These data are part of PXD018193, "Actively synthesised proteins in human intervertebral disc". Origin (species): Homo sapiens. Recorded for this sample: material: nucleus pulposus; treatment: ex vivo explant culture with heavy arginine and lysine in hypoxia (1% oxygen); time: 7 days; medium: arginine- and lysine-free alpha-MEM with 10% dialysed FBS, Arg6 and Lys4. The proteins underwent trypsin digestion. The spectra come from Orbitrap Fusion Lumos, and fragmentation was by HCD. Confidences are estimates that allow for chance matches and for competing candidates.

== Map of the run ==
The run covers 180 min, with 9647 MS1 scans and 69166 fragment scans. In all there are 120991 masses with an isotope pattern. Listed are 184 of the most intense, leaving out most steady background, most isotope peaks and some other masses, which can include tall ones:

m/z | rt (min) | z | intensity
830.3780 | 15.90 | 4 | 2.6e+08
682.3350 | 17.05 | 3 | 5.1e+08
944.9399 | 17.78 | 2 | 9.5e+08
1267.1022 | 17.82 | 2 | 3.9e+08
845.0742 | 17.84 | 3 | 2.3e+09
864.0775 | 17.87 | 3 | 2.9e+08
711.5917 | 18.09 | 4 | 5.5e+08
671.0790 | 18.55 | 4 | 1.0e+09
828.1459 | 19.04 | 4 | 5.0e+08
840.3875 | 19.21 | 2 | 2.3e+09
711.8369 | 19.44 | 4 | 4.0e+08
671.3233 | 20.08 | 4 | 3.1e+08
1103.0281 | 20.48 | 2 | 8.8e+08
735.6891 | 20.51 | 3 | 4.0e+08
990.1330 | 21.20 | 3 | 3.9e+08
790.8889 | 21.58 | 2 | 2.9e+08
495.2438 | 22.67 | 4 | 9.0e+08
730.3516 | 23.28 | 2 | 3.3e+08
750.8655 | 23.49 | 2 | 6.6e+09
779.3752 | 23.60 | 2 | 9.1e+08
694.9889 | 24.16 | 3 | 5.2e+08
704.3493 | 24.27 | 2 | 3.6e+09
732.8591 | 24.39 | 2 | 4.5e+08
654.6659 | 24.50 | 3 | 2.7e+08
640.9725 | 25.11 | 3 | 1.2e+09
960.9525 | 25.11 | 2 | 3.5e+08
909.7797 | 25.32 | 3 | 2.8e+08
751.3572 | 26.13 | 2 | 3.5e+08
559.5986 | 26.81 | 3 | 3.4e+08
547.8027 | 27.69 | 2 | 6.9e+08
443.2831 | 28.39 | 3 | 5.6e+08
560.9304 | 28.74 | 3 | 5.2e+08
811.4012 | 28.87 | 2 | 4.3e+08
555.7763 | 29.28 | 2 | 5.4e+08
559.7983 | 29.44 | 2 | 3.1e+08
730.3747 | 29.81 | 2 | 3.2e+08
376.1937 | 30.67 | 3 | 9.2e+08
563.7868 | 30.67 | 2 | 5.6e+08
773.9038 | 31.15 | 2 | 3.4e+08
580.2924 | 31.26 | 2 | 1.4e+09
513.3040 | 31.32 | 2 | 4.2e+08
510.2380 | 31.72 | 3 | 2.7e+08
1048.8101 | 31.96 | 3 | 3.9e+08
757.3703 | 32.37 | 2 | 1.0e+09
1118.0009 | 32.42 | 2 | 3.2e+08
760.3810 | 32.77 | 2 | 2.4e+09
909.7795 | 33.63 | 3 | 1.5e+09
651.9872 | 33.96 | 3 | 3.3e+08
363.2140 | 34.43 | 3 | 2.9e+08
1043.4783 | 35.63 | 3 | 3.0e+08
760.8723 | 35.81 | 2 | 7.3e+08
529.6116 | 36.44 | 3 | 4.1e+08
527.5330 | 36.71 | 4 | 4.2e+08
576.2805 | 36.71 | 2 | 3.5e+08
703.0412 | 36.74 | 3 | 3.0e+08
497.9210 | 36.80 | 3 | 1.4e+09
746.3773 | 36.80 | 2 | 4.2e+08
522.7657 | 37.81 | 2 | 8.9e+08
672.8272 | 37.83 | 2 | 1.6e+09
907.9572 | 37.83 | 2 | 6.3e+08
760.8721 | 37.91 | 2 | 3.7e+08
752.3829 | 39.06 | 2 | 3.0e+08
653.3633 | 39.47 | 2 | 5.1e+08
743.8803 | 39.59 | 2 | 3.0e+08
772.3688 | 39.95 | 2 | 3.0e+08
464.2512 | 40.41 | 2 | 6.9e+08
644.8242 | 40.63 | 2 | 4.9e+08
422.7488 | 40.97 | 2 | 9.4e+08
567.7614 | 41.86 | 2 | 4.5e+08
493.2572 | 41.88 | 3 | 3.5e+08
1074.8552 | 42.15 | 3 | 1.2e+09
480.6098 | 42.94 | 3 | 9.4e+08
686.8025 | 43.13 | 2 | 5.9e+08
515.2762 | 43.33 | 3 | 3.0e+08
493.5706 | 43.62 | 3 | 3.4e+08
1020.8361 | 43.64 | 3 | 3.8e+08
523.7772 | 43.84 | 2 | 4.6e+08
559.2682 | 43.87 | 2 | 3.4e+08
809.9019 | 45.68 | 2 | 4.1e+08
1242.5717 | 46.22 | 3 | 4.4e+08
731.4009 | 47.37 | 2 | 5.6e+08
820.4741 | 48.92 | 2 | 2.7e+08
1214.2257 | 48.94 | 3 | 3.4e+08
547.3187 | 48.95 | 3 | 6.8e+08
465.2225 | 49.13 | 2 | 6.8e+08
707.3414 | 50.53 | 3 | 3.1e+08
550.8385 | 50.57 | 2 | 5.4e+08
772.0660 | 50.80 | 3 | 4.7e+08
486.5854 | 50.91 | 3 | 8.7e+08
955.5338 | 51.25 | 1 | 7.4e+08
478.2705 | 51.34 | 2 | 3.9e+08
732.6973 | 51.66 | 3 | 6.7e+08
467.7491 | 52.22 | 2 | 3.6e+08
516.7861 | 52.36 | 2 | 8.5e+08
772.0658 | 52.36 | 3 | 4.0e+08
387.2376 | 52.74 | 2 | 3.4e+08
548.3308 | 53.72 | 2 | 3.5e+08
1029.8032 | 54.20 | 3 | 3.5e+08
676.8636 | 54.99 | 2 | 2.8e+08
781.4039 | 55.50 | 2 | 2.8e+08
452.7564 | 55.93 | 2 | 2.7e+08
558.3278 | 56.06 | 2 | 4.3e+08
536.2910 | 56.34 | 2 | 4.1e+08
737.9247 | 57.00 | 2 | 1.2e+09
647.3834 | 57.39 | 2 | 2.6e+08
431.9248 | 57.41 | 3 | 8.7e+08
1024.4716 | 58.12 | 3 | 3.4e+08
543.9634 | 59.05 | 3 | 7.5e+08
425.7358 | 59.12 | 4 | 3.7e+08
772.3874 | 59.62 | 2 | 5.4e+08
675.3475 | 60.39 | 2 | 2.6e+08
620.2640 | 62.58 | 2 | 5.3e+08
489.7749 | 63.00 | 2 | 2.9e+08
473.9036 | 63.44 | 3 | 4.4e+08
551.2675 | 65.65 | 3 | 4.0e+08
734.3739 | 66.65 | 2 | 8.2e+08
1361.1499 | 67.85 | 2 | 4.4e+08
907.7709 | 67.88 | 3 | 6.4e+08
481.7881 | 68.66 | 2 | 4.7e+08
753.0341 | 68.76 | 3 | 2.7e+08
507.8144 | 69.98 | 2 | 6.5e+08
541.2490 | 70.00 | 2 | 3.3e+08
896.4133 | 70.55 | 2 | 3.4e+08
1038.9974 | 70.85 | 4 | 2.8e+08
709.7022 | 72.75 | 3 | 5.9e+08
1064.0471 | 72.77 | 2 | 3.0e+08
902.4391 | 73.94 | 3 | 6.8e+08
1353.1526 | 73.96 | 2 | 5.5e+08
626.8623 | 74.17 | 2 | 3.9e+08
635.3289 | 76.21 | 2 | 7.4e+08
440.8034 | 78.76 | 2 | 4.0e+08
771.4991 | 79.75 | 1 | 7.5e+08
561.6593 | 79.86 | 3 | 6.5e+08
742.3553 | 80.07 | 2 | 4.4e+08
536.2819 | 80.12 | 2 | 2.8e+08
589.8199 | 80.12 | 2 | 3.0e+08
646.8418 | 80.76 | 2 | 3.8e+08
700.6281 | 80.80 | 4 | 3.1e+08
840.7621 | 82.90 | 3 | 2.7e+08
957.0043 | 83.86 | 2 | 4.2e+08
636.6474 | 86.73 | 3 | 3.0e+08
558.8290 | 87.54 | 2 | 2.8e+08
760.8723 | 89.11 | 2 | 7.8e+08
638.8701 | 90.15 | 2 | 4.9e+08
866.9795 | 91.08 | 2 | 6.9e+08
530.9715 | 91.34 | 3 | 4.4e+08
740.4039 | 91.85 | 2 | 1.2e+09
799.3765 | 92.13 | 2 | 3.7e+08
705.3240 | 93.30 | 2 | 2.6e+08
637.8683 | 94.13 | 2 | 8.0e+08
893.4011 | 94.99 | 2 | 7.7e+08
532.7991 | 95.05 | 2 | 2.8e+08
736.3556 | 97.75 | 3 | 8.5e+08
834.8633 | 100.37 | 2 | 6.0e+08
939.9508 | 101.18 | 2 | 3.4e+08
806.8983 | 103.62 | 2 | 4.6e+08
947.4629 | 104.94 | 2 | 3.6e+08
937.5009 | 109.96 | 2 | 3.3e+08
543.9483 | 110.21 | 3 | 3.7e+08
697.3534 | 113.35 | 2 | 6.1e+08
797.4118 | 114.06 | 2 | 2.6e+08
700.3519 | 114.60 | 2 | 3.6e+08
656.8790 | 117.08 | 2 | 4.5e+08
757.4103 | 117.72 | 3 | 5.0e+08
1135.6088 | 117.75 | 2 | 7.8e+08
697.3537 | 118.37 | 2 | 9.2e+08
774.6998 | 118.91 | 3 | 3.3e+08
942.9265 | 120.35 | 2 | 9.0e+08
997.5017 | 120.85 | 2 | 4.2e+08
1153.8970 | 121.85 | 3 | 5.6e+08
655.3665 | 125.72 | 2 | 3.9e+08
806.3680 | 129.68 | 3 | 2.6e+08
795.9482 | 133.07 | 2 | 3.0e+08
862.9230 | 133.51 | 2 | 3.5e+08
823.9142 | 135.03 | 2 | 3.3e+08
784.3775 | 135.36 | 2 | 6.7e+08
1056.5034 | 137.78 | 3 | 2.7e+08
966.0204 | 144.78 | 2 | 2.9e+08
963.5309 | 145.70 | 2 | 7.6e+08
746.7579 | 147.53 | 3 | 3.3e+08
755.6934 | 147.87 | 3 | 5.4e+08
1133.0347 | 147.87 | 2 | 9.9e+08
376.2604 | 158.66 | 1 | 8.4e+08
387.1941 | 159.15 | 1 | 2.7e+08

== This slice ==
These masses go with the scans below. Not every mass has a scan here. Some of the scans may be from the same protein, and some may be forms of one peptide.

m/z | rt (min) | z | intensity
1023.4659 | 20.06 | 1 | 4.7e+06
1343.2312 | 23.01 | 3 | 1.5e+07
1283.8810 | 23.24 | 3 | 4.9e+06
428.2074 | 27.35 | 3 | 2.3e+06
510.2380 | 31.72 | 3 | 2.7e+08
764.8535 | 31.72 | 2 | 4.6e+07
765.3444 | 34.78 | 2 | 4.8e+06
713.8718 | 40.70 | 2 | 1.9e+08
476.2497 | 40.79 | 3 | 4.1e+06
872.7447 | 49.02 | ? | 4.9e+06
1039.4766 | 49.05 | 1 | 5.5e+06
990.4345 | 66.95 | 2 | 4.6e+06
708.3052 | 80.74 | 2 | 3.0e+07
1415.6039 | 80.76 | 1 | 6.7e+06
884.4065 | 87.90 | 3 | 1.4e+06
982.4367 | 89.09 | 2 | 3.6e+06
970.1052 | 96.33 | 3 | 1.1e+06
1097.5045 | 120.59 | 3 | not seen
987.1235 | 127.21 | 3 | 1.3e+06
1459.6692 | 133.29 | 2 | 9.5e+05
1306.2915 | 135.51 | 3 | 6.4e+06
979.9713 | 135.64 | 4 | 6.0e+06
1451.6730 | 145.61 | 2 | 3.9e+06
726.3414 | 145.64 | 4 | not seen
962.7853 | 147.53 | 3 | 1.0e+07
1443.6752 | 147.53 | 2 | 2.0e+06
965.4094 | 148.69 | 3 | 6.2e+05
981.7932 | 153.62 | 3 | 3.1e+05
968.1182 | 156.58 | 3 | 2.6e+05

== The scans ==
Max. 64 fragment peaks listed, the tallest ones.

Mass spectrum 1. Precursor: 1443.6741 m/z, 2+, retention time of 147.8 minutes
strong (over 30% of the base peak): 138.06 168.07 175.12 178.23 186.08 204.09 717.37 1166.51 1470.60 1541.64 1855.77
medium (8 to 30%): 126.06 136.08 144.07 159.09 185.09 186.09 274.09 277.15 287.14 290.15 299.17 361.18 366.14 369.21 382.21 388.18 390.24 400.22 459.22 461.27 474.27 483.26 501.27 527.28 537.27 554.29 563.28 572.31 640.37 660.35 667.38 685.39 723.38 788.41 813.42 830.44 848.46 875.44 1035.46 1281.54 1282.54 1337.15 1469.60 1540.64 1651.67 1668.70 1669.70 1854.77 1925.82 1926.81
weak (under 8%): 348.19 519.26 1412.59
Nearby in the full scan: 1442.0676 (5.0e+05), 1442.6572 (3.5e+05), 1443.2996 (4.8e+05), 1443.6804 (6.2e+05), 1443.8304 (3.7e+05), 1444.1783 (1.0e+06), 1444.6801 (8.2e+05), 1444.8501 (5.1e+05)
Annotated peaks:
175.12  y(1)+
290.15  y(2)+
361.18  y(3)+
474.27  y(4)+
660.35  y(5)+
717.37  y(6)+
788.41  y(7)+
875.44  y(8)+
1035.46  y(9)+
1166.51  y(10)+
1281.54  y(11)+
1412.59  y(12)+
1469.60  y(13)+
1540.64  y(14)+
1668.70  y(15)+
1854.77  y(16)+
1925.82  y(17)+
572.31  b(6)+
685.39  b(7)+
848.46  b(8)+
1651.67  y(15)-NH3+
369.21  b(4)-H2O+
554.29  b(6)-H2O+
667.38  b(7)-H2O+
830.44  b(8)-H2O+
287.14  TGQ internal
299.17  GQL internal
348.19  YLA internal
388.18  TTGQ internal
390.24  LYL internal
400.22  TGQL internal
136.08  Imm-Y
159.09  Imm-W
1282.54  y(11)+ 13C
1470.60  y(13)+ 13C
1541.64  y(14)+ 13C
1669.70  y(15)+ 13C
1855.77  y(16)+ 13C
1926.81  y(17)+ 13C
Sequence: LATTGQLYLAWQAGMDMC(+57.02)SAGWLADR
Match confidence: 99%
Other possibilities: none in contention

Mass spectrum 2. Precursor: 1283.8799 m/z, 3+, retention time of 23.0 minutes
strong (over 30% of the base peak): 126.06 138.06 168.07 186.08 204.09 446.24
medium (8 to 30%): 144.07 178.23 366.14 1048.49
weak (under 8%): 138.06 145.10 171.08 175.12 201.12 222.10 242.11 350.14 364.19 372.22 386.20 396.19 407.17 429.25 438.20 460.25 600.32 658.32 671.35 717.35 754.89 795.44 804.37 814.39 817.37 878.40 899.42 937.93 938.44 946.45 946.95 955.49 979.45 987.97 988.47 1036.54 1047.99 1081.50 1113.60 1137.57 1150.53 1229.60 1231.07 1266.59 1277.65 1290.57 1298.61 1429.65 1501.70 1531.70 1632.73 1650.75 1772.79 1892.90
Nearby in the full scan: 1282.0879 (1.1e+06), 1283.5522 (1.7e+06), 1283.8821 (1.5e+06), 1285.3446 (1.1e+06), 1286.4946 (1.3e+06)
Annotated peaks:
175.12  y(1)+
446.24  y(4)+
658.32  y(6)+
878.40  y(8)+
979.45  y(9)+
1429.65  y(13)+
201.12  b(2)+
364.19  b(3)+
600.32  b(5)+
671.35  b(6)+
138.06  HexNAc fragment
144.07  HexNAc fragment
168.07  HexNAc-2H2O
186.08  HexNAc-H2O
204.09  HexNAc
366.14  HexHexNAc
946.45  Y0++
1047.99  Y1++
946.95  Y0++ 13C
1048.49  Y1++ 13C
Sequence: TVYVHANQTGYPDPSSR carrying about 1956 Da of N-glycan of unsettled composition, taking the precursor as the M+2 isotope peak
Match confidence: 90%
Other possibilities: none in contention

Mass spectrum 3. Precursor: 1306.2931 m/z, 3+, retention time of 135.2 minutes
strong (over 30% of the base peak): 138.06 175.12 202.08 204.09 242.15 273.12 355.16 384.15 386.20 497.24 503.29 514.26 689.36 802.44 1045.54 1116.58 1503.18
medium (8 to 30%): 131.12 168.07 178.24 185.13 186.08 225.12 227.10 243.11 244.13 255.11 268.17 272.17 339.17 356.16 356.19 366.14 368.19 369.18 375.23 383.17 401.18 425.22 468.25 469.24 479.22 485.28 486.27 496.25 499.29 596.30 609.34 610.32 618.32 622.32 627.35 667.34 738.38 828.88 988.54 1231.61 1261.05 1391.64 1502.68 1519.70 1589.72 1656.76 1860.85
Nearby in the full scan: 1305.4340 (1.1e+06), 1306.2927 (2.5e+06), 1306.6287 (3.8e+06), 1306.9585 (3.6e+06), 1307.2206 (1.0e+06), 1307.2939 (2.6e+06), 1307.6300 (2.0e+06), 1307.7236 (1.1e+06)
Annotated peaks:
175.12  y(1)+
375.23  y(3)+
503.29  y(4)+
618.32  y(5)+
689.36  y(6)+
802.44  y(7)+
1045.54  y(9)+
1116.58  y(10)+
1231.61  y(11)+
1391.64  y(12)+
1519.70  y(13)+
1656.76  y(14)+
828.88  y(14)++
1860.85  y(16)+
1503.18  y(26)++
242.15  b(2)+
356.19  b(3)+
514.26  b(5)+
627.35  b(6)+
486.27  y(4)-NH3+
1502.68  y(13)-NH3+
1261.05  y(22)-NH3++
225.12  b(2)-NH3+
339.17  b(3)-NH3+
425.22  b(4)-H2O+
496.25  b(5)-H2O+
497.24  b(5)-NH3+
609.34  b(6)-H2O+
610.32  b(6)-NH3+
185.13  AI internal
202.08  NS internal
227.10  PE internal
243.11  QN internal
255.11  NSA-H2O internal
273.12  NSA internal
355.16  PEQ internal
386.20  NSAI internal
401.18  QNSA internal
468.25  PEQL internal
596.30  PEQLQ internal
667.34  PEQLQA internal
Sequence: LQNSAIIATPEQLQAAYEDGFHQC(+57.02)DAGWLADQTVR
Match confidence: 99%
Other possibilities: none in contention

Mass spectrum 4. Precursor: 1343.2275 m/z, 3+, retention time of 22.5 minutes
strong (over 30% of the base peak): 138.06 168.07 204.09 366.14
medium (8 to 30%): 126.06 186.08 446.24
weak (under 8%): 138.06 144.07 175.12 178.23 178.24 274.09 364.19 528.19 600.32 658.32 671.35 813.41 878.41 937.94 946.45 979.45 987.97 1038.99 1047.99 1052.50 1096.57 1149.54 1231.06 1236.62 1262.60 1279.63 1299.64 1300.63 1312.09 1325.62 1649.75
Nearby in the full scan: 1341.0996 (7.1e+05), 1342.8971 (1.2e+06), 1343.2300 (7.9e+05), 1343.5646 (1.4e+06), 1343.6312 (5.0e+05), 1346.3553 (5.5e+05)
Annotated peaks:
175.12  y(1)+
446.24  y(4)+
658.32  y(6)+
878.41  y(8)+
979.45  y(9)+
364.19  b(3)+
600.32  b(5)+
671.35  b(6)+
138.06  HexNAc fragment
144.07  HexNAc fragment
168.07  HexNAc-2H2O
186.08  HexNAc-H2O
204.09  HexNAc
366.14  HexHexNAc
528.19  Hex2HexNAc
946.45  Y0++
1047.99  Y1++
1149.54  Y2++
Sequence: TVYVHANQTGYPDPSSR plus an N-glycan near 2134 Da; its composition is open, taking the precursor as the M+2 isotope peak
Match confidence: 90%
Other possibilities: none in contention

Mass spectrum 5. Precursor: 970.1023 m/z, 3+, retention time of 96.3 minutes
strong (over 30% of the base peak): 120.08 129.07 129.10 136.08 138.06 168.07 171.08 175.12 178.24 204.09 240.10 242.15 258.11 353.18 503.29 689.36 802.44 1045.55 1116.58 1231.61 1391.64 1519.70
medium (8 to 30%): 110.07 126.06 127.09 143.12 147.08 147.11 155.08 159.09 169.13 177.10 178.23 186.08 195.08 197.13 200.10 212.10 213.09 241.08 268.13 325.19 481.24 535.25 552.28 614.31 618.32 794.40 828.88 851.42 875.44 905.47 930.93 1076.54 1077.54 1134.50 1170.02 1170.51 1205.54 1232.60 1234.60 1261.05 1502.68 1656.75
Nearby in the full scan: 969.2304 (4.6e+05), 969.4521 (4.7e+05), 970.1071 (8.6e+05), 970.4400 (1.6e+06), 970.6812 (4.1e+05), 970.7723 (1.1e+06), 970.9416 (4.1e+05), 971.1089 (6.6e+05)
Relative to scan 3, this peptide measures about 1008.57 Da lighter. Recurring here: that scan's y(7)+, y(9)+, y(10)+, y(11)+, y(12)+, y(13)+, y(14)+ and y(14)++.
Annotated peaks:
175.12  y(1)+
503.29  y(4)+
618.32  y(5)+
689.36  y(6)+
802.44  y(7)+
1045.55  y(9)+
1116.58  y(10)+
1231.61  y(11)+
1391.64  y(12)+
1519.70  y(13)+
1656.75  y(14)+
828.88  y(14)++
930.93  y(16)++
1134.50  y(19)++
1170.02  y(20)++
1205.54  y(21)++
258.11  b(2)+
1502.68  y(13)-NH3+
1261.05  y(22)-NH3++
240.10  b(2)-H2O+
241.08  b(2)-NH3+
353.18  b(3)-H2O+
481.24  b(4)-H2O+
552.28  b(5)-H2O+
129.07  AG internal
200.10  QA internal
242.15  QL internal
110.07  Imm-H
120.08  Imm-F
136.08  Imm-Y
159.09  Imm-W
Sequence: EQLQAAYEDGFHQC(+57.02)DAGWLADQTVR
Match confidence: 99%
Other possibilities: none in contention

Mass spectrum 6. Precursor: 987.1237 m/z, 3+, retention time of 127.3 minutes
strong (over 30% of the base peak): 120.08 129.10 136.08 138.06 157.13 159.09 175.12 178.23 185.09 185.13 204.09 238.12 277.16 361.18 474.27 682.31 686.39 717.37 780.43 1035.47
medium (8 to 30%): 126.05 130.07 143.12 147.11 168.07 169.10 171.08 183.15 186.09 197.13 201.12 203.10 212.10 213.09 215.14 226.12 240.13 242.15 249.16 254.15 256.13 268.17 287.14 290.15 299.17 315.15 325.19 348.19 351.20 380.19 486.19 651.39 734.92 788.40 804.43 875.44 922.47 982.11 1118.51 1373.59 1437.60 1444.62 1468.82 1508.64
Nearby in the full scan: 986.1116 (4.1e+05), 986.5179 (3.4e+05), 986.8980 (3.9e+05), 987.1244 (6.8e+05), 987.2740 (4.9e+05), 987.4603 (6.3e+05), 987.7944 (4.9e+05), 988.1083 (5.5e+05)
Annotated peaks:
175.12  y(1)+
290.15  y(2)+
361.18  y(3)+
474.27  y(4)+
717.37  y(6)+
788.40  y(7)+
875.44  y(8)+
1035.47  y(9)+
242.15  b(2)+
1118.51  y(10)-CH4SO+
325.19  b(3)-H2O+
143.12  a(1)+
287.14  TGQ internal
299.17  GQL internal
315.15  AGW internal
348.19  YLA internal
136.08  Imm-Y
159.09  Imm-W
Sequence: (+57.02)-LATTGQLYLAWQAGMDM(+15.99)C(+57.02)SAGWLADR
Match confidence: 15%
Other possibilities: (+57.02)-LATTGQLYLAWQAGM(+15.99)DMC(+57.02)SAGWLADR (prob. 15%); another sequence or form (prob. 70%)
The site of the modification is ambiguous.

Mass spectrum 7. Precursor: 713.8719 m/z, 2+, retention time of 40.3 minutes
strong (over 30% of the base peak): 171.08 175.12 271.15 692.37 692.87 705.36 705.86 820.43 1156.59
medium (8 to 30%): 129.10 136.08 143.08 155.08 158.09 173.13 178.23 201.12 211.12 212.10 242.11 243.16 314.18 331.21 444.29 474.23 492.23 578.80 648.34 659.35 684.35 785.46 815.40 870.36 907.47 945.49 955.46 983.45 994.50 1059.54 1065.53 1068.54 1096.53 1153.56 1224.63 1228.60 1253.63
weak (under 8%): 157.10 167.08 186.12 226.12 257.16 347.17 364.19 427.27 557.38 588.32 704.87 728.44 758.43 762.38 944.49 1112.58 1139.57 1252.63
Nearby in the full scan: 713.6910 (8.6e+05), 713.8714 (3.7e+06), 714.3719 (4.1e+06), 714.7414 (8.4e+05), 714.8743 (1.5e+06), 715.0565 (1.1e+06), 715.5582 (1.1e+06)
Annotated peaks:
175.12  y(1)+
331.21  y(3)+
444.29  y(4)+
557.38  y(5)+
728.44  y(7)+
785.46  y(8)+
945.49  y(9)+
1059.54  y(10)+
1156.59  y(11)+
578.80  y(11)++
271.15  b(2)+
870.36  b(8)+
983.45  b(9)+
492.23  b(9)++
1096.53  b(10)+
1153.56  b(11)+
1252.63  b(12)+
158.09  y(1)-NH3+
257.16  y(2)-NH3+
314.18  y(3)-NH3+
427.27  y(4)-NH3+
1139.57  y(11)-NH3+
648.34  y(12)-NH3++
243.16  a(2)+
955.46  a(9)+
1068.54  a(10)+
1224.63  a(12)+
704.87  parent-H2O++
705.36  parent-NH3++
129.10  GV-CO internal
157.10  GV internal
212.10  PN internal
705.86  parent-NH3++ 13C
1253.63  b(12)+ 13C
Sequence: (+43.01)-ARPNC(+57.02)GGNLLGVR
Match confidence: 85%
Other possibilities: another sequence or form (prob. 15%)

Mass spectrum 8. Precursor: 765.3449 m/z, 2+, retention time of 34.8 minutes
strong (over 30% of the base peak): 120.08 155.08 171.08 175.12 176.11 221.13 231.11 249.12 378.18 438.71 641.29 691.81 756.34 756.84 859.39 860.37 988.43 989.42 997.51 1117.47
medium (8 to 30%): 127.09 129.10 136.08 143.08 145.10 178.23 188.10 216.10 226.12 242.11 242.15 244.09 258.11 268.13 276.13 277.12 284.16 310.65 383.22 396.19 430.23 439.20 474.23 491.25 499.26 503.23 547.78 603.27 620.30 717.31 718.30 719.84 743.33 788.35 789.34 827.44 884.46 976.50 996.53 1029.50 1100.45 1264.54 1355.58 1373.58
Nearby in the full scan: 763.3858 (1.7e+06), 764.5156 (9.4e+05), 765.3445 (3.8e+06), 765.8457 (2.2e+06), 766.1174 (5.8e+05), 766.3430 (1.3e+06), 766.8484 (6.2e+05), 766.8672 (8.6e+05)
Annotated peaks:
175.12  y(1)+
491.25  y(3)+
620.30  y(4)+
439.20  y(7)++
641.29  y(10)++
691.81  y(11)++
249.12  b(2)+
396.19  b(3)+
1355.58  b(11)+
474.23  y(3)-NH3+
603.27  y(4)-NH3+
717.31  y(5)-H2O+
718.30  y(5)-NH3+
788.35  y(6)-H2O+
789.34  y(6)-NH3+
859.39  y(7)-H2O+
860.37  y(7)-NH3+
988.43  y(8)-H2O+
989.42  y(8)-NH3+
1117.47  y(9)-NH3+
1264.54  y(10)-NH3+
231.11  b(2)-H2O+
378.18  b(3)-H2O+
221.13  a(2)+
756.34  parent-H2O++
756.84  parent-NH3++
143.08  AA internal
258.11  QE internal
276.13  FQ internal
120.08  Imm-F
Sequence: FTFQEAAN(+0.98)EC(+57.02)RR
Match confidence: 75%
Other possibilities: FTFQ(+0.98)EAANEC(+57.02)RR (prob. 20%)
The site of the modification is ambiguous.

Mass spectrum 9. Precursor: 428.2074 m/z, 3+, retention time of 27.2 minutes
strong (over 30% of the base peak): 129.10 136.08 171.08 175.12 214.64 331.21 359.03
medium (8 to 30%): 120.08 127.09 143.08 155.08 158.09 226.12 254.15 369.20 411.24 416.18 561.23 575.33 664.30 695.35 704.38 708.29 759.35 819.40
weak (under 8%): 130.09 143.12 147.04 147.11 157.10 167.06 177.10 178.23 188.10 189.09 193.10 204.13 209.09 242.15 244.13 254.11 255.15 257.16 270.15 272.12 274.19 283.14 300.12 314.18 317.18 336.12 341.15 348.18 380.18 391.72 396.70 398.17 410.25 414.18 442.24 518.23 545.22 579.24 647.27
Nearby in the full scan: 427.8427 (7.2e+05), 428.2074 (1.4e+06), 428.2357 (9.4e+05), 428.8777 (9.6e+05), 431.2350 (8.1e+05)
Annotated peaks:
175.12  y(1)+
274.19  y(2)+
331.21  y(3)+
214.64  y(4)++
575.33  y(5)+
704.38  y(6)+
819.40  y(7)+
336.12  b(3)+
579.24  b(5)+
708.29  b(6)+
158.09  y(1)-NH3+
257.16  y(2)-NH3+
314.18  y(3)-NH3+
410.25  y(4)-H2O+
411.24  y(4)-NH3+
561.23  b(5)-H2O+
193.10  a(2)+
127.09  PG-CO internal
129.10  GV-CO internal
155.08  PG internal
157.10  GV internal
244.13  DK internal
254.15  PGV internal
416.18  GDKD internal
120.08  Imm-F
136.08  Imm-Y
Sequence: YGDKDEFPGVR
Match confidence: 99%
Other possibilities: none in contention

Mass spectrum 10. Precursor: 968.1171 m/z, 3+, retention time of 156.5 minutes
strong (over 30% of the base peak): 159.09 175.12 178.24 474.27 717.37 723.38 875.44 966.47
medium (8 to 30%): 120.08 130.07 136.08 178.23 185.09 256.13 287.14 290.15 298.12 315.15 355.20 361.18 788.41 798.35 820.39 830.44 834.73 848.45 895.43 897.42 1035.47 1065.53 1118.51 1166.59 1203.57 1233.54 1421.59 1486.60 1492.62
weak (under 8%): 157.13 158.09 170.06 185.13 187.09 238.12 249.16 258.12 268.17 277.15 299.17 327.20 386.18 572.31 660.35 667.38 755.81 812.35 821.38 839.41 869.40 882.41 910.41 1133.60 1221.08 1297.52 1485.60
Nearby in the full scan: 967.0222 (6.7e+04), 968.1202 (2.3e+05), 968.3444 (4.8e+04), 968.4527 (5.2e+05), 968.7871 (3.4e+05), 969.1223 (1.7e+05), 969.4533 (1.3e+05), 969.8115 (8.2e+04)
Compared with scan 1, this peptide measures about 16.00 Da heavier. The peaks in common include scan 1's y(2)+, y(3)+, y(4)+, y(5)+, y(6)+, y(7)+, y(8)+ and y(9)+. Moved by the same mass: that scan's y(11)+ to 1297.52, y(13)+ to 1485.60.
Annotated peaks:
175.12  y(1)+
290.15  y(2)+
361.18  y(3)+
474.27  y(4)+
660.35  y(5)+
717.37  y(6)+
788.41  y(7)+
875.44  y(8)+
1035.47  y(9)+
1297.52  y(11)+
1485.60  y(13)+
185.13  b(2)+
572.31  b(6)+
848.45  b(8)+
158.09  y(1)-NH3+
1118.51  y(10)-CH4SO+
1233.54  y(11)-CH4SO+
1421.59  y(13)-CH4SO+
268.17  b(3)-H2O+
667.38  b(7)-H2O+
830.44  b(8)-H2O+
157.13  a(2)+
249.16  LY-CO internal
258.12  AW internal
277.15  LY internal
287.14  TGQ internal
299.17  GQL internal
315.15  WQ internal
386.18  AWQ internal
136.08  Imm-Y
159.09  Imm-W
1486.60  y(13)+ 13C
Sequence: LATTGQLYLAWQAGMDM(+15.99)C(+57.02)SAGWLADR
Match confidence: 95%
Other possibilities: LATTGQLYLAWQAGM(+15.99)DMC(+57.02)SAGWLADR (prob. 5%)
The site of the modification is ambiguous.

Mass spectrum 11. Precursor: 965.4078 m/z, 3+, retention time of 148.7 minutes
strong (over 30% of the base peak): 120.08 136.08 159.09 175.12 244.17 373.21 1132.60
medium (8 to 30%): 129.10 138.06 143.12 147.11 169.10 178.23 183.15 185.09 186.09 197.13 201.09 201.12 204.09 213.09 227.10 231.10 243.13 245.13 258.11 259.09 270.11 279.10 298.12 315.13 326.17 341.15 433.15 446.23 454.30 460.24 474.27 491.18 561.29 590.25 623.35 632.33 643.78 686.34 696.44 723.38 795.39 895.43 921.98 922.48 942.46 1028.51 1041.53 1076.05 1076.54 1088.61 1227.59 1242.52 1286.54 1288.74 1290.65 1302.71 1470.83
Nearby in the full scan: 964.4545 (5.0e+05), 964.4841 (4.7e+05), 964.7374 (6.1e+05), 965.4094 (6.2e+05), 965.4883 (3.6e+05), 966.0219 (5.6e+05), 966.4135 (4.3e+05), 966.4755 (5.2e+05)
Annotated peaks:
147.11  y(1)+
373.21  y(3)+
460.24  y(4)+
561.29  y(5)+
632.33  y(6)+
795.39  y(7)+
942.46  y(8)+
1041.53  y(9)+
1227.59  y(11)+
231.10  b(2)+
129.10  y(1)-H2O+
1242.52  y(21)-NH3++
213.09  b(2)-H2O+
491.18  b(4)-H2O+
590.25  b(5)-H2O+
120.08  Imm-F
136.08  Imm-Y
Sequence: ETYDVYC(+57.02)FAEEMEGEVFYATSPEK
Match confidence: 90%
Other possibilities: none in contention

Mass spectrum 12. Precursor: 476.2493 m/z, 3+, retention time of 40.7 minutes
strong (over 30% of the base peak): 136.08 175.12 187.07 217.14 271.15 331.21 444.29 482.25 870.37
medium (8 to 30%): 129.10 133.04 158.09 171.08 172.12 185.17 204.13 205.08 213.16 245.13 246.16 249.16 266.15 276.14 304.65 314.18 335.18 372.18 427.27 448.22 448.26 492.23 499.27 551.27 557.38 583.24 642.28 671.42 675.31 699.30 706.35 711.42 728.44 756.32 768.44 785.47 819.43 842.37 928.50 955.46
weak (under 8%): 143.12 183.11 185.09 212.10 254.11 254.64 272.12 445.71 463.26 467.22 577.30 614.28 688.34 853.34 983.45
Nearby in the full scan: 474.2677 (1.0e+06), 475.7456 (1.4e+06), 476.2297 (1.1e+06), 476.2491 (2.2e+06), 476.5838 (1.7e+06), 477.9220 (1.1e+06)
Same neutral mass as scan 7, at another charge and at about the same time. The peaks in common include that scan's b(9)+, b(9)++, y(1)+, y(3)+, y(4)+, y(5)+, y(7)+ and y(8)+.
Annotated peaks:
175.12  y(1)+
331.21  y(3)+
444.29  y(4)+
557.38  y(5)+
671.42  y(6)+
728.44  y(7)+
785.47  y(8)+
271.15  b(2)+
482.25  b(4)+
642.28  b(5)+
699.30  b(6)+
756.32  b(7)+
870.37  b(8)+
983.45  b(9)+
492.23  b(9)++
158.09  y(1)-NH3+
314.18  y(3)-NH3+
427.27  y(4)-NH3+
711.42  y(7)-NH3+
768.44  y(8)-NH3+
853.34  b(8)-NH3+
614.28  a(5)+
842.37  a(8)+
955.46  a(9)+
212.10  PN internal
133.04  Imm-C(cam)
Sequence: (+43.01)-ARPNC(+57.02)GGNLLGVR
Match confidence: 85%
Other possibilities: another sequence or form (prob. 15%)

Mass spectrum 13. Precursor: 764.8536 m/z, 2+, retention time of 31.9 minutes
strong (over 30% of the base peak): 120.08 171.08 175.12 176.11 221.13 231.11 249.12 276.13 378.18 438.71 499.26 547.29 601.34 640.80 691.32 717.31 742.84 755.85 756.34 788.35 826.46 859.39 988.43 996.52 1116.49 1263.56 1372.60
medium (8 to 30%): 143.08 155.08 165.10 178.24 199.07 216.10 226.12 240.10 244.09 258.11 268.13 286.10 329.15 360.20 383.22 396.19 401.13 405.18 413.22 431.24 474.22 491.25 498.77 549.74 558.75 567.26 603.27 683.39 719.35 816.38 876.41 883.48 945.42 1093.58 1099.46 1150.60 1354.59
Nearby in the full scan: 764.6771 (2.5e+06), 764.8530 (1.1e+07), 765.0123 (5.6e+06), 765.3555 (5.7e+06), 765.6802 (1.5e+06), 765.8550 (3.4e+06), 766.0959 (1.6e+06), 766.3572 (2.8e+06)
Annotated peaks:
175.12  y(1)+
491.25  y(3)+
876.41  y(7)+
438.71  y(7)++
567.26  y(9)++
640.80  y(10)++
691.32  y(11)++
249.12  b(2)+
396.19  b(3)+
1354.59  b(11)+
474.22  y(3)-NH3+
603.27  y(4)-NH3+
717.31  y(5)-NH3+
788.35  y(6)-NH3+
859.39  y(7)-NH3+
988.43  y(8)-NH3+
1116.49  y(9)-NH3+
558.75  y(9)-NH3++
1263.56  y(10)-NH3+
231.11  b(2)-H2O+
378.18  b(3)-H2O+
221.13  a(2)+
755.85  parent-H2O++
756.34  parent-NH3++
143.08  AA internal
216.10  NE-CO internal
240.10  QE-H2O internal
244.09  NE internal
258.11  QE internal
276.13  FQ internal
329.15  QEA internal
405.18  FQE internal
120.08  Imm-F
Sequence: FTFQEAANEC(+57.02)RR
Match confidence: 99%
Other possibilities: none in contention

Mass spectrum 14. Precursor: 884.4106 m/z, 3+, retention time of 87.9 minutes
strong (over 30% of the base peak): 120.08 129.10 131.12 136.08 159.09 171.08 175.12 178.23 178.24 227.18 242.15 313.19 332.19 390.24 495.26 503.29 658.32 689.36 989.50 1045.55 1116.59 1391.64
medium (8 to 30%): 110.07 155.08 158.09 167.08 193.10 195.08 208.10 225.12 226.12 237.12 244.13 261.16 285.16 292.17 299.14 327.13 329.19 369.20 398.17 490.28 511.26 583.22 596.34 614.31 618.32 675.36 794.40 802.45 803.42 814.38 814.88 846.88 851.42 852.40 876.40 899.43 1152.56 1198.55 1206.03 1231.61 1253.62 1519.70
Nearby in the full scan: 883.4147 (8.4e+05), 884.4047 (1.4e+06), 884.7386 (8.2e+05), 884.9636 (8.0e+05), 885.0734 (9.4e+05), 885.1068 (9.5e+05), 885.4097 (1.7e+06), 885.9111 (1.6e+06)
Compared with scan 5, the neutral mass is about 257.08 Da lighter. Recurring here: that scan's y(5)+, y(6)+, y(7)+, y(9)+, y(10)+, y(11)+, y(12)+ and y(13)+.
Annotated peaks:
175.12  y(1)+
503.29  y(4)+
618.32  y(5)+
689.36  y(6)+
802.45  y(7)+
1045.55  y(9)+
1116.59  y(10)+
1231.61  y(11)+
1391.64  y(12)+
1519.70  y(13)+
242.15  b(2)+
313.19  b(3)+
158.09  y(1)-NH3+
225.12  b(2)-NH3+
658.32  b(6)-H2O+
110.07  Imm-H
120.08  Imm-F
136.08  Imm-Y
159.09  Imm-W
Sequence: LQAAYEDGFHQC(+57.02)DAGWLADQTVR
Match confidence: 90%
Other possibilities: none in contention

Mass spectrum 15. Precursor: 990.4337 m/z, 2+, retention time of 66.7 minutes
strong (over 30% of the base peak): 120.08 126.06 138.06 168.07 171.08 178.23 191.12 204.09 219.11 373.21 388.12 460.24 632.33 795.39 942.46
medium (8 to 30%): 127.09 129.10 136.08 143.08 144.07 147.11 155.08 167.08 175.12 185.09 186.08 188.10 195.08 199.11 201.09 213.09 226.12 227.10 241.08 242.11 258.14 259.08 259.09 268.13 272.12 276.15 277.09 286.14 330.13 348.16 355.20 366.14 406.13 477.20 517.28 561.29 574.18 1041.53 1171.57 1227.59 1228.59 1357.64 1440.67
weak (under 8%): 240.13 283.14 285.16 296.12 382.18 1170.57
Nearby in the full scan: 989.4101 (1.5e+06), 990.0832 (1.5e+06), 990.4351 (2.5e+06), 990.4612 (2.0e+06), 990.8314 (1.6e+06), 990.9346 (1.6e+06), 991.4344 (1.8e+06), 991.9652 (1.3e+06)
Relative to scan 11, the neutral mass is about 914.35 Da lighter. Recurring here: that scan's y(3)+, y(4)+, y(5)+, y(6)+, y(7)+, y(8)+, y(9)+ and y(11)+.
Annotated peaks:
147.11  y(1)+
276.15  y(2)+
373.21  y(3)+
460.24  y(4)+
561.29  y(5)+
632.33  y(6)+
795.39  y(7)+
942.46  y(8)+
1041.53  y(9)+
1170.57  y(10)+
1227.59  y(11)+
219.11  b(2)+
348.16  b(3)+
477.20  b(4)+
129.10  y(1)-H2O+
258.14  y(2)-H2O+
355.20  y(3)-H2O+
191.12  a(2)+
268.13  GEV-H2O internal
286.14  GEV internal
330.13  AEE internal
382.18  FYA internal
388.12  EEM(+15.99)-H2O internal
406.13  EEM(+15.99) internal
120.08  Imm-F
136.08  Imm-Y
1171.57  y(10)+ 13C
1228.59  y(11)+ 13C
Sequence: FAEEM(+15.99)EGEVFYATSPEK
Match confidence: 99%
Other possibilities: none in contention

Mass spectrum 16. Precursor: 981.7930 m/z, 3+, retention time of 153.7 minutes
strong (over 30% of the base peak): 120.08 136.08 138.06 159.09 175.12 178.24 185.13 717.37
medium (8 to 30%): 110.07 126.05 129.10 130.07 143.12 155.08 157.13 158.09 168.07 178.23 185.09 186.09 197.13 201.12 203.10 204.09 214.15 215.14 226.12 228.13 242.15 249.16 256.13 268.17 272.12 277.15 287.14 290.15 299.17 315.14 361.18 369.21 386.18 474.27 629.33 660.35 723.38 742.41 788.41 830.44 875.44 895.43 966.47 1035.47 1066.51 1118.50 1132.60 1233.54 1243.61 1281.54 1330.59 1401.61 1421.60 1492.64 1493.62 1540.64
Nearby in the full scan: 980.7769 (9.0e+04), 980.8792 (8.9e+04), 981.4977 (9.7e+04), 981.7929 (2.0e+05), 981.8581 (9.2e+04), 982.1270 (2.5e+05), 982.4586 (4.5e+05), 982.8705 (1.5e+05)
Annotated peaks: nothing assigned
Sequence: no reliable match

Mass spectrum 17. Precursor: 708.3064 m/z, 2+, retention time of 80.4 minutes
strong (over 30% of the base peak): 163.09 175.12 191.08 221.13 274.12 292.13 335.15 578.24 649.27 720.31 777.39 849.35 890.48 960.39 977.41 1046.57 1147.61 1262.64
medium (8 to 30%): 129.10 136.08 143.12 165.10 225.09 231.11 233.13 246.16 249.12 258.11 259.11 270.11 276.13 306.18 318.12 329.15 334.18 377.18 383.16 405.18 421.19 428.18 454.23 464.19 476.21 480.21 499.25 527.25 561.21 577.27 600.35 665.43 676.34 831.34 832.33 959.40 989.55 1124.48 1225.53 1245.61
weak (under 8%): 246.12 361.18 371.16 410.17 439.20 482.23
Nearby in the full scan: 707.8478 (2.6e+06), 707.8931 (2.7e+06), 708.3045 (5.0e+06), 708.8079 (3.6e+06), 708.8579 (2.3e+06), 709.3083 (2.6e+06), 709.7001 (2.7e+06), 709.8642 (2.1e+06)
Annotated peaks:
175.12  y(1)+
335.15  y(2)+
464.19  y(3)+
578.24  y(4)+
649.27  y(5)+
720.31  y(6)+
849.35  y(7)+
977.41  y(8)+
1124.48  y(9)+
1225.53  y(10)+
191.08  b(1)+
292.13  b(2)+
439.20  b(3)+
318.12  y(2)-NH3+
561.21  y(4)-NH3+
831.34  y(7)-H2O+
832.33  y(7)-NH3+
959.40  y(8)-H2O+
960.39  y(8)-NH3+
480.21  y(8)-H2O++
274.12  b(2)-H2O+
421.19  b(3)-H2O+
163.09  a(1)+
221.13  TF-CO internal
231.11  TF-H2O internal
249.12  TF internal
258.11  QE internal
276.13  FQ internal
329.15  QEA internal
377.18  TFQ internal
405.18  FQE internal
476.21  FQEA internal
Sequence: (+43.01)-FTFQEAANEC(+57.02)R
Match confidence: 90%
Other possibilities: none in contention

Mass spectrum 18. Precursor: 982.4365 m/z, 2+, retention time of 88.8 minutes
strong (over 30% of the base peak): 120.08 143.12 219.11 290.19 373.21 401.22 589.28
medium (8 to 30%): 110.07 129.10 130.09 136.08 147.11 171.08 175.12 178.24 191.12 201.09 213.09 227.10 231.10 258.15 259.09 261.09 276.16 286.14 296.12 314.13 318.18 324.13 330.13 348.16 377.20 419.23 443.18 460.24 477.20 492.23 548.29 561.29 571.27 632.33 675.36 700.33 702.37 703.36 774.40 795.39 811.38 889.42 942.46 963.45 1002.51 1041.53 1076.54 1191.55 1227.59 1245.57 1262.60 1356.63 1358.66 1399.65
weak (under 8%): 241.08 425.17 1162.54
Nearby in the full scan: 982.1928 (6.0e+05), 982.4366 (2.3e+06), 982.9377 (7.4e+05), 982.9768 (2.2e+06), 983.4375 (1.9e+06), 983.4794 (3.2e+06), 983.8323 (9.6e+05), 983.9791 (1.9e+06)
Relative to scan 15, the neutral mass is about 15.99 Da lighter. The peaks in common include scan 15's y(3)+, y(4)+, y(5)+, y(6)+, y(7)+, y(8)+, y(9)+ and y(11)+.
Annotated peaks:
147.11  y(1)+
276.16  y(2)+
373.21  y(3)+
460.24  y(4)+
561.29  y(5)+
632.33  y(6)+
795.39  y(7)+
942.46  y(8)+
1041.53  y(9)+
1227.59  y(11)+
1356.63  y(12)+
219.11  b(2)+
348.16  b(3)+
477.20  b(4)+
129.10  y(1)-H2O+
130.09  y(1)-NH3+
258.15  y(2)-H2O+
191.12  a(2)+
286.14  GEV internal
296.12  SPE-H2O internal
314.13  SPE internal
330.13  AEE internal
120.08  Imm-F
136.08  Imm-Y
Sequence: FAEEMEGEVFYATSPEK
Match confidence: 99%
Other possibilities: none in contention

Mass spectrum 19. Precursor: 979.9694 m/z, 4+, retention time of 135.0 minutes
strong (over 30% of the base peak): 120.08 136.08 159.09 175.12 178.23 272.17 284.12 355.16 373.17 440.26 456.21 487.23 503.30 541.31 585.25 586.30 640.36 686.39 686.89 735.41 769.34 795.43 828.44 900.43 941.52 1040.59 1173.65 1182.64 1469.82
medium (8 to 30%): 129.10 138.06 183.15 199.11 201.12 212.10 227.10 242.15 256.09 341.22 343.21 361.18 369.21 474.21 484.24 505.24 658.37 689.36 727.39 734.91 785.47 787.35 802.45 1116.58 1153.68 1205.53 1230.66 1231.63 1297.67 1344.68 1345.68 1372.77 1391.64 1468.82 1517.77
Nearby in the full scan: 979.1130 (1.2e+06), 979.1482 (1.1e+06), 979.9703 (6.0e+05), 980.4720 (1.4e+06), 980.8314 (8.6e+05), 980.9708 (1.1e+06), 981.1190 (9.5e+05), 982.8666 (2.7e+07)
The same neutral mass as scan 3, at another charge and at about the same time. Recurring here: that scan's b(2)+, y(1)+, y(4)+, y(6)+, y(7)+, y(10)+ and y(12)+.
Annotated peaks:
175.12  y(1)+
503.30  y(4)+
689.36  y(6)+
802.45  y(7)+
1116.58  y(10)+
1391.64  y(12)+
1205.53  y(21)++
242.15  b(2)+
120.08  Imm-F
136.08  Imm-Y
159.09  Imm-W
Sequence: LQNSAIIATPEQLQAAYEDGFHQC(+57.02)DAGWLADQTVR
Match confidence: 90%
Other possibilities: none in contention

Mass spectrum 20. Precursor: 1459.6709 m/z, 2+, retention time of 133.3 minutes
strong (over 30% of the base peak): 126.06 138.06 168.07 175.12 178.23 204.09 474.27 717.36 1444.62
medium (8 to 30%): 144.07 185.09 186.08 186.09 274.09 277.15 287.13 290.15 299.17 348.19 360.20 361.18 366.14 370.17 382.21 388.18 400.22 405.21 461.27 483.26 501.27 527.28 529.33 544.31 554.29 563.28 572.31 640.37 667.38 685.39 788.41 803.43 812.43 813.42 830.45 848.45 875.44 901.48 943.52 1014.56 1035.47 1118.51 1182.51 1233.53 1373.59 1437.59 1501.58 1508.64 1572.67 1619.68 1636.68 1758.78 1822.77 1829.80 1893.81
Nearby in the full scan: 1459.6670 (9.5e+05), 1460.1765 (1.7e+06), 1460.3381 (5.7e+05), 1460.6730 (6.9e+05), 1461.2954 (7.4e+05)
Relative to scan 10, the neutral mass is about 16.00 Da heavier. The peaks in common include scan 10's y(1)+, y(2)+, y(3)+, y(4)+, y(6)+, y(7)+, y(8)+ and y(9)+. Moved by the same mass: scan 10's y(13)+ to 1501.58.
Annotated peaks:
175.12  y(1)+
290.15  y(2)+
361.18  y(3)+
474.27  y(4)+
717.36  y(6)+
788.41  y(7)+
875.44  y(8)+
1035.47  y(9)+
1182.51  y(10)+
1501.58  y(13)+
572.31  b(6)+
685.39  b(7)+
848.45  b(8)+
1118.51  y(10)-CH4SO+
1233.53  y(11)-CH4SO+
1437.59  y(13)-CH4SO+
1508.64  y(14)-CH4SO+
1636.68  y(15)-CH4SO+
1822.77  y(16)-CH4SO+
1893.81  y(17)-CH4SO+
554.29  b(6)-H2O+
667.38  b(7)-H2O+
830.45  b(8)-H2O+
943.52  b(9)-H2O+
1014.56  b(10)-H2O+
544.31  a(6)+
287.13  TGQ internal
299.17  GQL internal
348.19  YLA internal
388.18  TTGQ internal
400.22  TGQL internal
405.21  QLY internal
461.27  LYLA internal
Sequence: LATTGQLYLAWQAGM(+15.99)DM(+15.99)C(+57.02)SAGWLADR
Match confidence: 99%
Other possibilities: none in contention

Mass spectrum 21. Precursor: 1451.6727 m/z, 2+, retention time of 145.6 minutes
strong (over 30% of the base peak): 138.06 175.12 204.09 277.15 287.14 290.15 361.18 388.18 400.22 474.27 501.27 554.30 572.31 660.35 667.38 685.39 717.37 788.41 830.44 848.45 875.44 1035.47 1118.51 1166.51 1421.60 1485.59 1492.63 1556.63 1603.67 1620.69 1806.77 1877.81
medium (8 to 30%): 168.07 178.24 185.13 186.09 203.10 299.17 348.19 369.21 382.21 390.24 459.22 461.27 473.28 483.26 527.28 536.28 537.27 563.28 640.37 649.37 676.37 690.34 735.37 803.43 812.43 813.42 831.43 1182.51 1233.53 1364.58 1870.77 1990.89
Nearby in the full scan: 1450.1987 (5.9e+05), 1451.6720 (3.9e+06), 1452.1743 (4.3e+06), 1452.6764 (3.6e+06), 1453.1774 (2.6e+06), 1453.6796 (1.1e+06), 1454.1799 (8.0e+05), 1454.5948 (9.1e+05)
Same neutral mass as scan 10, in a different charge state, but 11 min earlier. A modification may sit on another residue here, which would move the fragments between the two sites. The peaks in common include scan 10's y(3)+, y(4)+, y(5)+, y(6)+, y(7)+, y(8)+, y(9)+ and y(13)+.
Annotated peaks:
175.12  y(1)+
290.15  y(2)+
361.18  y(3)+
474.27  y(4)+
660.35  y(5)+
717.37  y(6)+
788.41  y(7)+
875.44  y(8)+
1035.47  y(9)+
1166.51  y(10)+
1485.59  y(13)+
1556.63  y(14)+
1870.77  y(16)+
185.13  b(2)+
572.31  b(6)+
685.39  b(7)+
848.45  b(8)+
1364.58  y(12)-CH4SO+
1421.60  y(13)-CH4SO+
1492.63  y(14)-CH4SO+
1620.69  y(15)-CH4SO+
1806.77  y(16)-CH4SO+
1877.81  y(17)-CH4SO+
1990.89  y(18)-CH4SO+
369.21  b(4)-H2O+
554.30  b(6)-H2O+
667.38  b(7)-H2O+
830.44  b(8)-H2O+
186.09  GQ internal
203.10  TT internal
277.15  LY internal
287.14  TGQ internal
299.17  GQL internal
348.19  YLA internal
388.18  TTGQ internal
390.24  LYL internal
400.22  TGQL internal
461.27  LYLA internal
Sequence: LATTGQLYLAWQAGM(+15.99)DMC(+57.02)SAGWLADR
Match confidence: 80%
Other possibilities: LATTGQLYLAWQAGMDM(+15.99)C(+57.02)SAGWLADR (prob. 20%)
The site of the modification is ambiguous.

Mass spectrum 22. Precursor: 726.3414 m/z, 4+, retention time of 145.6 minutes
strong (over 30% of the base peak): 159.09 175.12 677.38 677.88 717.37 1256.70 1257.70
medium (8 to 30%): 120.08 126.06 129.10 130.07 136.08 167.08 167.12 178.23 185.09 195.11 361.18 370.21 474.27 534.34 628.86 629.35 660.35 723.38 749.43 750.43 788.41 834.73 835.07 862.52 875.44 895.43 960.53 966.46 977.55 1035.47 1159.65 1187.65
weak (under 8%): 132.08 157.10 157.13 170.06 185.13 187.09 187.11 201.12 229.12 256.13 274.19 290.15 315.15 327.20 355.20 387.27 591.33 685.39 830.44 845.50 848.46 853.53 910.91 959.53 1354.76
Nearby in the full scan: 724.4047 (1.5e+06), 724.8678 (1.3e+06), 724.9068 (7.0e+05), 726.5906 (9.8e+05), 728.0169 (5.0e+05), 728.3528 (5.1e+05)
Same neutral mass as scan 10, at another charge, but 11 min earlier. Shared peaks include scan 10's y(2)+, y(3)+, y(4)+, y(5)+, y(6)+, y(7)+, y(8)+ and y(9)+.
Annotated peaks:
175.12  y(1)+
290.15  y(2)+
361.18  y(3)+
474.27  y(4)+
660.35  y(5)+
717.37  y(6)+
788.41  y(7)+
875.44  y(8)+
1035.47  y(9)+
185.13  b(2)+
685.39  b(7)+
848.46  b(8)+
167.12  b(2)-H2O+
830.44  b(8)-H2O+
157.13  a(2)+
315.15  AGW internal
136.08  Imm-Y
159.09  Imm-W
Sequence: LATTGQLYLAWQAGMDM(+15.99)C(+57.02)SAGWLADR
Match confidence: 55%
Other possibilities: LATTGQLYLAWQAGM(+15.99)DMC(+57.02)SAGWLADR (prob. 35%)
The site of the modification is ambiguous.

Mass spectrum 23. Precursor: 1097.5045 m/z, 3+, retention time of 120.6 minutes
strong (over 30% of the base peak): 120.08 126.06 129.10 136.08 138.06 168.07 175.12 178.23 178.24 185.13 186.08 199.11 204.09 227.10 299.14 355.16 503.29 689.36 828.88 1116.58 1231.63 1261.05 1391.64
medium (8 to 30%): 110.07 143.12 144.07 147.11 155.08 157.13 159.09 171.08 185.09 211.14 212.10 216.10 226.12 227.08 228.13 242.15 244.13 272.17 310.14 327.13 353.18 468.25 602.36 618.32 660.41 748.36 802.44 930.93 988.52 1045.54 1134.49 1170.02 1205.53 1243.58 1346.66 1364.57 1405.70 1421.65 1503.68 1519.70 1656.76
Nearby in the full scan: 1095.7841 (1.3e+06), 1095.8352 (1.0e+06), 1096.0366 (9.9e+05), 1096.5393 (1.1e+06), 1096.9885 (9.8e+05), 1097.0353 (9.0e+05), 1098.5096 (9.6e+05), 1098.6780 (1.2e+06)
Against scan 5, this peptide measures about 382.21 Da heavier. Recurring here: scan 5's y(12)+, y(13)+, y(14)+, y(14)++, y(16)++, y(19)++, y(20)++ and y(21)++.
Annotated peaks:
175.12  y(1)+
503.29  y(4)+
618.32  y(5)+
689.36  y(6)+
802.44  y(7)+
988.52  y(8)+
1045.54  y(9)+
1116.58  y(10)+
1391.64  y(12)+
1519.70  y(13)+
1656.76  y(14)+
828.88  y(14)++
930.93  y(16)++
1134.49  y(19)++
1170.02  y(20)++
1205.53  y(21)++
185.13  b(2)+
1261.05  y(22)-NH3++
157.13  a(2)+
355.16  PEQ internal
468.25  PEQL internal
110.07  Imm-H
120.08  Imm-F
136.08  Imm-Y
159.09  Imm-W
Sequence: IATPEQLQAAYEDGFHQC(+57.02)DAGWLADQTVR
Match confidence: 90%
Other possibilities: none in contention

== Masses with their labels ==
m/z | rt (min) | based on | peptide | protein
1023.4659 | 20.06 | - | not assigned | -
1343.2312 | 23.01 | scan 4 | TVYVHANQTGYPDPSSR, glycosylated (about 2134 Da of glycan, composition uncertain), taking the precursor as the M+2 isotope peak | ACAN
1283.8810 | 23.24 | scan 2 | TVYVHANQTGYPDPSSR carrying about 1956 Da of N-glycan of unsettled composition, taking the precursor as the M+2 isotope peak | ACAN
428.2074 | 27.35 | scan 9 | YGDKDEFPGVR | ACAN
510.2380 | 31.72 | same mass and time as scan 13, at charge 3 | FTFQEAANEC(+57.02)RR | ACAN
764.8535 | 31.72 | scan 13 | FTFQEAANEC(+57.02)RR | ACAN
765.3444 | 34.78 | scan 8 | FTFQEAAN(+0.98)EC(+57.02)RR (site uncertain) | ACAN
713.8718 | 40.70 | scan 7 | (+43.01)-ARPNC(+57.02)GGNLLGVR | ACAN
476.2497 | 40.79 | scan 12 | (+43.01)-ARPNC(+57.02)GGNLLGVR | ACAN
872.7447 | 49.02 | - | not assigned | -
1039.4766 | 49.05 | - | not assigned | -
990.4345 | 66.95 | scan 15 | FAEEM(+15.99)EGEVFYATSPEK | ACAN
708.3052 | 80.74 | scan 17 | (+43.01)-FTFQEAANEC(+57.02)R | ACAN
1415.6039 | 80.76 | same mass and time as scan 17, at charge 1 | (+43.01)-FTFQEAANEC(+57.02)R | ACAN
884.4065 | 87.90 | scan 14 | LQAAYEDGFHQC(+57.02)DAGWLADQTVR | ACAN
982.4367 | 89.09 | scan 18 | FAEEMEGEVFYATSPEK | ACAN
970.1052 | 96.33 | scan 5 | EQLQAAYEDGFHQC(+57.02)DAGWLADQTVR | ACAN
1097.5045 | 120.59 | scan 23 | IATPEQLQAAYEDGFHQC(+57.02)DAGWLADQTVR | ACAN
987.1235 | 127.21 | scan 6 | (+57.02)-LATTGQLYLAWQAGMDM(+15.99)C(+57.02)SAGWLADR (only a guess) | ACAN, if the peptide is right
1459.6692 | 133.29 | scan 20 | LATTGQLYLAWQAGM(+15.99)DM(+15.99)C(+57.02)SAGWLADR | ACAN
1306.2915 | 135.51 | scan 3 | LQNSAIIATPEQLQAAYEDGFHQC(+57.02)DAGWLADQTVR | ACAN
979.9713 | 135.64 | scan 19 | LQNSAIIATPEQLQAAYEDGFHQC(+57.02)DAGWLADQTVR | ACAN
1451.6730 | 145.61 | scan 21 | LATTGQLYLAWQAGM(+15.99)DMC(+57.02)SAGWLADR (site uncertain) | ACAN
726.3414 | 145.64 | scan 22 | LATTGQLYLAWQAGMDM(+15.99)C(+57.02)SAGWLADR (site uncertain) | ACAN
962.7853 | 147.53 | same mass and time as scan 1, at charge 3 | LATTGQLYLAWQAGMDMC(+57.02)SAGWLADR | ACAN
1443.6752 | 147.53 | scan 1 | LATTGQLYLAWQAGMDMC(+57.02)SAGWLADR | ACAN
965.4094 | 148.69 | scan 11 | ETYDVYC(+57.02)FAEEMEGEVFYATSPEK | ACAN
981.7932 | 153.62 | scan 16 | not assigned | -
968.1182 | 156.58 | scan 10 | LATTGQLYLAWQAGMDM(+15.99)C(+57.02)SAGWLADR (site uncertain) | ACAN

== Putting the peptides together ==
- Scans 1, 2, 3, 4, 5, 7, 8, 9, 10, 11, 12, 13, 14, 15, 17, 18, 19, 20, 21, 22 and 23: 12 peptides of Aggrecan core protein (ACAN, P16112). These scans cover residues 176-210, 221-231, 240-275, 280-305 and 314-343 of its 2530 residues. Scan 6 may belong here too.